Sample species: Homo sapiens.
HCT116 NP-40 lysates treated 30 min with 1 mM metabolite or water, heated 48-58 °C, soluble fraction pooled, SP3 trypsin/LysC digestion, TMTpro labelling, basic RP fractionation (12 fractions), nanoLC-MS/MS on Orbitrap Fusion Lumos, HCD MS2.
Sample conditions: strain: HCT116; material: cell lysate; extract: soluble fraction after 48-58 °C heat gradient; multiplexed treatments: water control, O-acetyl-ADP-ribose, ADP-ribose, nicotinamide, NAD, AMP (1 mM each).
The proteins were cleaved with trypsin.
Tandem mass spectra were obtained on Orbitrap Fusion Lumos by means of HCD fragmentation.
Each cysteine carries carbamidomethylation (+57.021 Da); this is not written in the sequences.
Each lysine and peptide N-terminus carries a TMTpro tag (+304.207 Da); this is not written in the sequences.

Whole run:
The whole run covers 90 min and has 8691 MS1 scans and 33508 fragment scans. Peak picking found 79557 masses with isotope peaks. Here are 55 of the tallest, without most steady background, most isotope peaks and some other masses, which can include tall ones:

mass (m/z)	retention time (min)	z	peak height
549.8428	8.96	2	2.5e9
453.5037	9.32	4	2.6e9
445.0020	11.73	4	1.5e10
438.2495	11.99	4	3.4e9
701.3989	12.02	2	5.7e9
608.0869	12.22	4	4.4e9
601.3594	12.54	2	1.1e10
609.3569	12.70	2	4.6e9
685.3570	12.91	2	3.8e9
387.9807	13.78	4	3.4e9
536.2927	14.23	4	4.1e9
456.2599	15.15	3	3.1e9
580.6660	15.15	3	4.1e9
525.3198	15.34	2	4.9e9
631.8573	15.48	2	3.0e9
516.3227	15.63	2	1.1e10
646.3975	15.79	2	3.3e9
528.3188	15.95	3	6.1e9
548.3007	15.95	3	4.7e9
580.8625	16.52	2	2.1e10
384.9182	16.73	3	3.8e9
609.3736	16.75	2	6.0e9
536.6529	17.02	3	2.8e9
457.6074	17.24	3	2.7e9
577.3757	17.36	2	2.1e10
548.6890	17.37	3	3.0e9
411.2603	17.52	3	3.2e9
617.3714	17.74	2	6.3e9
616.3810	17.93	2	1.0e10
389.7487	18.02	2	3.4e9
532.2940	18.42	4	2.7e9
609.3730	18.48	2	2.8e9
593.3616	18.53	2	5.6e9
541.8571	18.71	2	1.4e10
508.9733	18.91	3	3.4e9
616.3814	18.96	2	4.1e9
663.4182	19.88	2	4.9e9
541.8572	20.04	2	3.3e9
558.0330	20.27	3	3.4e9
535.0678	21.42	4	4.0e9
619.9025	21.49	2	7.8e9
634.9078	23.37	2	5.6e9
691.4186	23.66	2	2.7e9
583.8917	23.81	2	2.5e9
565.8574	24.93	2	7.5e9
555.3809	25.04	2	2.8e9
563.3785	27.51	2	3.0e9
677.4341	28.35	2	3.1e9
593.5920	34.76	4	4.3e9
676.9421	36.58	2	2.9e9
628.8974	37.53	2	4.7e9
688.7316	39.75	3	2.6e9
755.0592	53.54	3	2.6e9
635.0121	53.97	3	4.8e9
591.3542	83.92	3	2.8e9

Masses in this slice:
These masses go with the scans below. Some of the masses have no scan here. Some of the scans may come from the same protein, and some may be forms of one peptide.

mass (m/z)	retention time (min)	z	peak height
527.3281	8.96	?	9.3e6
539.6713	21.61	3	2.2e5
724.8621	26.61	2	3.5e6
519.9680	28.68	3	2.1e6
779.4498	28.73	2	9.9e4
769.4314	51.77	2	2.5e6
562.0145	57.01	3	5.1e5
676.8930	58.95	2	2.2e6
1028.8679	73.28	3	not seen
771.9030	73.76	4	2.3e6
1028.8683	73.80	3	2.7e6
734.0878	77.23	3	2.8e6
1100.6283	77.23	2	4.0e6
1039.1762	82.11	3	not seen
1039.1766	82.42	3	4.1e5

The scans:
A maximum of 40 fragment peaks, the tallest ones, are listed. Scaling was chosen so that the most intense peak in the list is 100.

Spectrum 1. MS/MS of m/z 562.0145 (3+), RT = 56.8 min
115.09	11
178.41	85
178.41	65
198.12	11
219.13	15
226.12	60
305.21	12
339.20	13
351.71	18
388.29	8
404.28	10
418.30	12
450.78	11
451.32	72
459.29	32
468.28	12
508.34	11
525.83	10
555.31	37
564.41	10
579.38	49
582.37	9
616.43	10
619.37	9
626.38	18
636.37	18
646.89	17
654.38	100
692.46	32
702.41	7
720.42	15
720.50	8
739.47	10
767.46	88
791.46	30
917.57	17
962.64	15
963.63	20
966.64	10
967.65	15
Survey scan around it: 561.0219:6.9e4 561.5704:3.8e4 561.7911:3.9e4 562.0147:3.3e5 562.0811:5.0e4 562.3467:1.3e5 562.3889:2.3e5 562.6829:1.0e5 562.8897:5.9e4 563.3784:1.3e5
Likeliest peptide: YSVIPQIQK (99%)
From: F-box only protein 4 (FBXO4, Q9UKT5)
Marked peaks:
- 198.12: int. PQ-CO
- 226.12: int. PQ
- 305.21: cleaved tag
- 339.20: int. IPQ
- 450.78: y5-NH3^2
- 451.32: y1
- 459.29: y5^2
- 468.28: b1
- 555.31: b2
- 579.38: y2
- 626.38: a3
- 636.37: b3-H2O
- 654.38: b3
- 692.46: y3
- 739.47: a4
- 767.46: b4
- 917.57: y5

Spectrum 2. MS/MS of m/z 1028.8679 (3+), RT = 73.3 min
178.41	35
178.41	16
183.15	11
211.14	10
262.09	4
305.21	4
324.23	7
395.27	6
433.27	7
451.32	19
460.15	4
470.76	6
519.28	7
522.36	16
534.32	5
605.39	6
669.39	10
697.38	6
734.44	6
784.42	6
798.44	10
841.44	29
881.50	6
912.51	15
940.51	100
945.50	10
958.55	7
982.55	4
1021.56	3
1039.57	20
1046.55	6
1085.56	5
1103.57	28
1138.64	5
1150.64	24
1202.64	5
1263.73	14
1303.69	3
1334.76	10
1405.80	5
Likeliest peptide: QTYSGVPIIAANM[Oxidation]DTVGTFEM[Oxidation]AK (99%)
From: GMP reductase 2 (GMPR2, Q9P2T1)
Marked peaks:
- 183.15: int. PI-CO
- 211.14: int. PI
- 262.09: int. NM[Oxidation]
- 305.21: cleaved tag
- 324.23: int. PII
- 395.27: int. PIIA
- 433.27: b1
- 451.32: y1
- 522.36: y2
- 534.32: b2
- 605.39: y3-CH4SO
- 669.39: y3
- 697.38: b3
- 734.44: y4-CH4SO
- 784.42: b4
- 798.44: y4
- 841.44: b5
- 881.50: y5-CH4SO
- 912.51: a6
- 940.51: b6
- 945.50: y5
- 982.55: y6-CH4SO
- 1039.57: y7-CH4SO
- 1046.55: y6
- 1085.56: y7-H2O
- 1103.57: y7
- 1138.64: y8-CH4SO
- 1150.64: b8
- 1202.64: y8
- 1263.73: b9
- 1303.69: y9
- 1334.76: b10
- 1405.80: b11

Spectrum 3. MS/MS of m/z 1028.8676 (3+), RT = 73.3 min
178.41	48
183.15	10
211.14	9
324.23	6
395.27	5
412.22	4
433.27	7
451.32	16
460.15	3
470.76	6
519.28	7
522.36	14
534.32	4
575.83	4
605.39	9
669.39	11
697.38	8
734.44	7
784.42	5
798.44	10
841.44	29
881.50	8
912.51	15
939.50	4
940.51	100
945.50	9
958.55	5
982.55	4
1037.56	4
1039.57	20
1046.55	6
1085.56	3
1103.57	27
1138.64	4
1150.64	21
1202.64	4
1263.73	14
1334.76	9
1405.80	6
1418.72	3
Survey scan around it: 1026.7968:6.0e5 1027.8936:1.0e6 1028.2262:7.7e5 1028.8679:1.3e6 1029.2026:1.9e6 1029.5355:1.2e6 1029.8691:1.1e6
The same precursor as scan 2 and at about the same time. Shared peaks include scan 2's y1, y2, y3, y4, y5, y6, y7 and y8.
Likeliest peptide: QTYSGVPIIAANM[Oxidation]DTVGTFEM[Oxidation]AK (99%)
From: GMP reductase 2 (GMPR2, Q9P2T1)
Marked peaks:
- 183.15: int. PI-CO
- 211.14: int. PI
- 324.23: int. PII
- 395.27: int. PIIA
- 433.27: b1
- 451.32: y1
- 522.36: y2
- 534.32: b2
- 605.39: y3-CH4SO
- 669.39: y3
- 697.38: b3
- 734.44: y4-CH4SO
- 784.42: b4
- 798.44: y4
- 841.44: b5
- 881.50: y5-CH4SO
- 912.51: a6
- 940.51: b6
- 945.50: y5
- 982.55: y6-CH4SO
- 1037.56: b7
- 1039.57: y7-CH4SO
- 1046.55: y6
- 1085.56: y7-H2O
- 1103.57: y7
- 1138.64: y8-CH4SO
- 1150.64: b8
- 1202.64: y8
- 1263.73: b9
- 1334.76: b10
- 1405.80: b11
- 1418.72: y10

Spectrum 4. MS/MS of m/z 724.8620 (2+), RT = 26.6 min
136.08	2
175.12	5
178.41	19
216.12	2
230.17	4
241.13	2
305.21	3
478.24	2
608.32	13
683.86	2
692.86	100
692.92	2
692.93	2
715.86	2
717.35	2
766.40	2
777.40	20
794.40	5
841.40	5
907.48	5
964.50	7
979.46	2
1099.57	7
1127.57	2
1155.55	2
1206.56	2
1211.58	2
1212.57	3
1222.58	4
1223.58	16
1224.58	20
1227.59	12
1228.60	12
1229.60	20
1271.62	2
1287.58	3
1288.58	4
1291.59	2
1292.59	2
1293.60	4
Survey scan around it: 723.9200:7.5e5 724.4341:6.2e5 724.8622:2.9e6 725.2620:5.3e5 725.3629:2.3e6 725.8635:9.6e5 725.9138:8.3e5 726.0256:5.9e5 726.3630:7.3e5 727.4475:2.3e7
Likeliest peptide: TSDWLGYM[Oxidation]R (90%)
From: Phosphofurin acidic cluster sorting protein 1 (PACS1, Q6VY07)
Marked peaks:
- 136.08: immonium Y
- 175.12: y1
- 305.21: cleaved tag
- 478.24: y4-CH4SO
- 608.32: b3
- 692.86: prec-CH4SO^2
- 715.86: prec-H2O^2
- 766.40: a4
- 777.40: y6-CH4SO
- 794.40: b4
- 841.40: y6
- 907.48: b5
- 964.50: b6
- 979.46: y8-CH4SO
- 1099.57: a7
- 1127.57: b7

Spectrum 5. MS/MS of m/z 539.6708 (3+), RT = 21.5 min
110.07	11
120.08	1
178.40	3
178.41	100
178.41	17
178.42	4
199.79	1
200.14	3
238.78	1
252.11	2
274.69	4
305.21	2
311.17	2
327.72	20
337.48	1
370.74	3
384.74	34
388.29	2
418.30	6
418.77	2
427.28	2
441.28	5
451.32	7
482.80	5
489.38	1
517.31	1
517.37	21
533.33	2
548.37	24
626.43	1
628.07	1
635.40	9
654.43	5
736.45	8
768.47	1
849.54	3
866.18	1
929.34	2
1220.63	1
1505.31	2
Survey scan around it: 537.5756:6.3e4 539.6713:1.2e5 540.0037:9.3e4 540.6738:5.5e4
Likeliest peptide: LVHNLTSPK (99%)
From: Intermembrane lipid transfer protein VPS13B (VPS13B, Q7Z7G8)
Marked peaks:
- 110.07: immonium H
- 252.11: int. HN
- 274.69: y2^2
- 305.21: cleaved tag
- 327.72: b3^2
- 384.74: b4^2
- 418.30: b1
- 441.28: b5^2
- 451.32: y1
- 482.80: b6-H2O^2
- 489.38: a2
- 517.37: b2
- 548.37: y2
- 626.43: a3
- 635.40: y3
- 654.43: b3
- 736.45: y4
- 768.47: b4
- 849.54: y5

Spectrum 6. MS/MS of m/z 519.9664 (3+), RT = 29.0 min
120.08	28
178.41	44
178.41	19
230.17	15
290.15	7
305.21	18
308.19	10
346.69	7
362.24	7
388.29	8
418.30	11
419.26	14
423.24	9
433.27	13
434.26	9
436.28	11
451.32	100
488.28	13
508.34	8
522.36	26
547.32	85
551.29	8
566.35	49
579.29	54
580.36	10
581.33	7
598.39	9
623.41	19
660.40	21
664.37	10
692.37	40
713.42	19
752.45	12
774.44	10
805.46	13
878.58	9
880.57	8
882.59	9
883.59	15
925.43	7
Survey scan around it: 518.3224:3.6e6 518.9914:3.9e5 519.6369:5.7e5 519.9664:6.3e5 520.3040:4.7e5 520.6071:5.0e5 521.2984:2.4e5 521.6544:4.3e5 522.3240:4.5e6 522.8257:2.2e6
Likeliest peptide: GANINAFDK (99%)
From: Serine/threonine-protein phosphatase 6 regulatory ankyrin repeat subunit A (ANKRD28, O15084) (or a close relative)
Marked peaks:
- 120.08: immonium F
- 305.21: cleaved tag
- 362.24: b1
- 433.27: b2
- 451.32: y1
- 547.32: b3
- 566.35: y2
- 660.40: b4
- 713.42: y3
- 774.44: b5

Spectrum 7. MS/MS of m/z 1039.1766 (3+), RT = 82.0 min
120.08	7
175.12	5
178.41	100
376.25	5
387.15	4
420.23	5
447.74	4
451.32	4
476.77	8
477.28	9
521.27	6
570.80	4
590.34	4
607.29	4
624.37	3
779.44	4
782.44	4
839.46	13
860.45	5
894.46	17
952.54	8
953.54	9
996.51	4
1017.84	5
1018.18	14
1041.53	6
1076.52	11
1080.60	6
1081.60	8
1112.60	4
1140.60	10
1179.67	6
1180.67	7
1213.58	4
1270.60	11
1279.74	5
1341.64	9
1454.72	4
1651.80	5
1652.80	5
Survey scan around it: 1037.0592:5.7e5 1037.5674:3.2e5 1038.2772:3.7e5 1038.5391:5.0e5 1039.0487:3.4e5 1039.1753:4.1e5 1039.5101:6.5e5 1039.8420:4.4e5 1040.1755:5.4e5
Likeliest peptide: AFGAGADFVM[Oxidation]LGGM[Oxidation]LAGHSESGGELIER (90%)
From: GMP reductase 2 (GMPR2, Q9P2T1)
Marked peaks:
- 120.08: immonium F
- 175.12: y1
- 376.25: b1
- 607.29: y11^2
- 779.44: b6
- 860.45: y8
- 894.46: b7
- 1017.84: prec-CH4SO^3
- 1018.18: prec-CH4SO^3 13C
- 1041.53: b8
- 1076.52: y10
- 1112.60: a9
- 1140.60: b9
- 1213.58: y11
- 1270.60: y12
- 1341.64: y13
- 1454.72: y14
- 1651.80: y17-CH4SO
- 1652.80: y17-CH4SO 13C

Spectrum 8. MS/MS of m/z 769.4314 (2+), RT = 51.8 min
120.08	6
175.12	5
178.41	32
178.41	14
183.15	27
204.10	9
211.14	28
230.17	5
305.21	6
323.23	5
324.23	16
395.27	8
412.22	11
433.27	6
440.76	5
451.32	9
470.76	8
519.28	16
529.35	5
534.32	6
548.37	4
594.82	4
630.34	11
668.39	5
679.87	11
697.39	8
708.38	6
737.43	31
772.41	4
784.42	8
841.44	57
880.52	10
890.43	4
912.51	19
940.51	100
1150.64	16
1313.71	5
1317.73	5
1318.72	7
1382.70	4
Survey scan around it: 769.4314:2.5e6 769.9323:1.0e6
Compared with scan 3, the neutral mass is about 1546.73 Da lighter. Recurring here: that scan's b1, b2, b3, b4, b5, b6 and b8.
Likeliest peptide: QTYSGVPIIAAN (99%)
From: GMP reductase 2 (GMPR2, Q9P2T1)
Marked peaks:
- 183.15: int. PI-CO
- 204.10: y2
- 211.14: int. PI
- 305.21: cleaved tag
- 324.23: int. PII
- 395.27: int. PIIA
- 433.27: b1
- 534.32: b2
- 697.39: b3
- 737.43: y8-NH3
- 784.42: b4
- 841.44: b5
- 912.51: a6
- 940.51: b6
- 1150.64: b8

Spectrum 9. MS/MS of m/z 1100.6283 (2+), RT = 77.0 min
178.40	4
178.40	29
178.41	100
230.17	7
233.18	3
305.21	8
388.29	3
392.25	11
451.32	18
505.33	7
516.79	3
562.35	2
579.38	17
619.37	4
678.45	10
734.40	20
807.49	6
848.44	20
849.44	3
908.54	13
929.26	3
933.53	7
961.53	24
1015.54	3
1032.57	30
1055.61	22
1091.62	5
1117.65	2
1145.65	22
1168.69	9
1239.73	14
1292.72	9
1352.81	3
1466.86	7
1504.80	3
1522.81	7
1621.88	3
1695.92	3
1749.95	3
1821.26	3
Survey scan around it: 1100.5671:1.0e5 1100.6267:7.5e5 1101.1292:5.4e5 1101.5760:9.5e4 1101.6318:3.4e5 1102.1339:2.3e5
Likeliest peptide: SINDNIAIFTEVQK (99%)
From: Cytoskeleton-associated protein 4 (CKAP4, Q07065)
Marked peaks:
- 305.21: cleaved tag
- 392.25: b1
- 451.32: y1
- 505.33: b2
- 562.35: y2-NH3
- 579.38: y2
- 619.37: b3
- 678.45: y3
- 734.40: b4
- 807.49: y4
- 848.44: b5
- 908.54: y5
- 933.53: a6
- 961.53: b6
- 1015.54: b7-NH3
- 1032.57: b7
- 1055.61: y6
- 1091.62: prec-H2O^2
- 1117.65: a8
- 1145.65: b8
- 1168.69: y7
- 1239.73: y8
- 1292.72: b9
- 1352.81: y9
- 1466.86: y10
- 1504.80: b11-H2O
- 1522.81: b11
- 1621.88: b12
- 1695.92: y12
- 1749.95: b13

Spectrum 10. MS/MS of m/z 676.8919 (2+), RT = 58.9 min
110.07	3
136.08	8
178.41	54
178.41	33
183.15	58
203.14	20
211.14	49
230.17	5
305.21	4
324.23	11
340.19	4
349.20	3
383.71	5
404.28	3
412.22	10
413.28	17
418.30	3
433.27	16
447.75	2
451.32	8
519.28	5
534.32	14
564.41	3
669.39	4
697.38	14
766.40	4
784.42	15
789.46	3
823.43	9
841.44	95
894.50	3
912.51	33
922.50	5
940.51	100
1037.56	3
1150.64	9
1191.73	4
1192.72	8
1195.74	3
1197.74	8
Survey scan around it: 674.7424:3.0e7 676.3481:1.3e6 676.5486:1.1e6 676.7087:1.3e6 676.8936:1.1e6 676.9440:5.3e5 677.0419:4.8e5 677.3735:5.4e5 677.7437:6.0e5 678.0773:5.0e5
Compared with scan 8, the neutral mass is about 185.08 Da lighter. The peaks in common include scan 8's b1, b2, b3, b4, b5, b6 and b8.
Likeliest peptide: QTYSGVPIIA (99%)
From: GMP reductase 2 (GMPR2, Q9P2T1)
Marked peaks:
- 136.08: immonium Y
- 183.15: int. PI-CO
- 203.14: y2
- 211.14: int. PI
- 305.21: cleaved tag
- 324.23: int. PII
- 413.28: y4
- 433.27: b1
- 534.32: b2
- 669.39: a3
- 697.38: b3
- 766.40: b4-H2O
- 784.42: b4
- 823.43: b5-H2O
- 841.44: b5
- 912.51: a6
- 922.50: b6-H2O
- 940.51: b6
- 1037.56: b7
- 1150.64: b8

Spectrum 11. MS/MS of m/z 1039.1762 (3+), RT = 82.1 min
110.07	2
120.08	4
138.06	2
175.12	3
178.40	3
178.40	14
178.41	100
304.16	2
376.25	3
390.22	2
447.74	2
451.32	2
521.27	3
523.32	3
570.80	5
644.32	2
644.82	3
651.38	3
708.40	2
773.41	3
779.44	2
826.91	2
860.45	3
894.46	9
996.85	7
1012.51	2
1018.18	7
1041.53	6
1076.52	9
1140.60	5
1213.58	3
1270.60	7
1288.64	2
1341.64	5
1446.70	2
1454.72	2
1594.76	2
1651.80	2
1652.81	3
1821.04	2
The same precursor as scan 7 and at about the same time. Recurring here: that scan's b9, y1, y8, y10, y11, y12, y13 and y14.
Likeliest peptide: AFGAGADFVM[Oxidation]LGGM[Oxidation]LAGHSESGGELIER (99%)
From: GMP reductase 2 (GMPR2, Q9P2T1)
Marked peaks:
- 110.07: immonium H
- 120.08: immonium F
- 175.12: y1
- 304.16: y2
- 376.25: b1
- 523.32: b2
- 651.38: b4
- 708.40: b5
- 773.41: y7
- 779.44: b6
- 860.45: y8
- 894.46: b7
- 1041.53: b8
- 1076.52: y10
- 1140.60: b9
- 1213.58: y11
- 1270.60: y12
- 1341.64: y13
- 1454.72: y14
- 1651.80: y17-CH4SO
- 1652.81: y17-CH4SO 13C

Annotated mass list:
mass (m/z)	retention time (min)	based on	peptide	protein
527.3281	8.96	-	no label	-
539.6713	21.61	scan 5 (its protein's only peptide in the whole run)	LVHNLTSPK	VPS13B (rests on one peptide)
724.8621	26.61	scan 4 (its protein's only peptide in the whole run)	TSDWLGYM[Oxidation]R	PACS1 (rests on one peptide)
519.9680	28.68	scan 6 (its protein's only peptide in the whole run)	GANINAFDK	ANKRD28 (or a close relative) (rests on one peptide)
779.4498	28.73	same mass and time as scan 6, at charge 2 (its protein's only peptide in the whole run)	GANINAFDK	ANKRD28 (or a close relative) (rests on one peptide)
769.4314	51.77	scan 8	QTYSGVPIIAAN	GMPR2
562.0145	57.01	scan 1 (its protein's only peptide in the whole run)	YSVIPQIQK	FBXO4 (rests on one peptide)
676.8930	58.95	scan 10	QTYSGVPIIA	GMPR2
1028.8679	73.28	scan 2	QTYSGVPIIAANM[Oxidation]DTVGTFEM[Oxidation]AK	GMPR2
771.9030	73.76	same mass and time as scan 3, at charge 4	QTYSGVPIIAANM[Oxidation]DTVGTFEM[Oxidation]AK	GMPR2
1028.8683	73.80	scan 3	QTYSGVPIIAANM[Oxidation]DTVGTFEM[Oxidation]AK	GMPR2
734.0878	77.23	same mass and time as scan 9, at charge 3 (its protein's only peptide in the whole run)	SINDNIAIFTEVQK	CKAP4 (rests on one peptide)
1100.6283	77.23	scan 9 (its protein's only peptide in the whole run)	SINDNIAIFTEVQK	CKAP4 (rests on one peptide)
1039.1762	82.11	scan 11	AFGAGADFVM[Oxidation]LGGM[Oxidation]LAGHSESGGELIER	GMPR2
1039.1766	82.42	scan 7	AFGAGADFVM[Oxidation]LGGM[Oxidation]LAGHSESGGELIER	GMPR2

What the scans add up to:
- Scans 2, 3, 7, 8, 10 and 11: 4 peptides of GMP reductase 2 (GMPR2, Q9P2T1). These scans cover residues 43-65 and 231-258 of its 348 residues.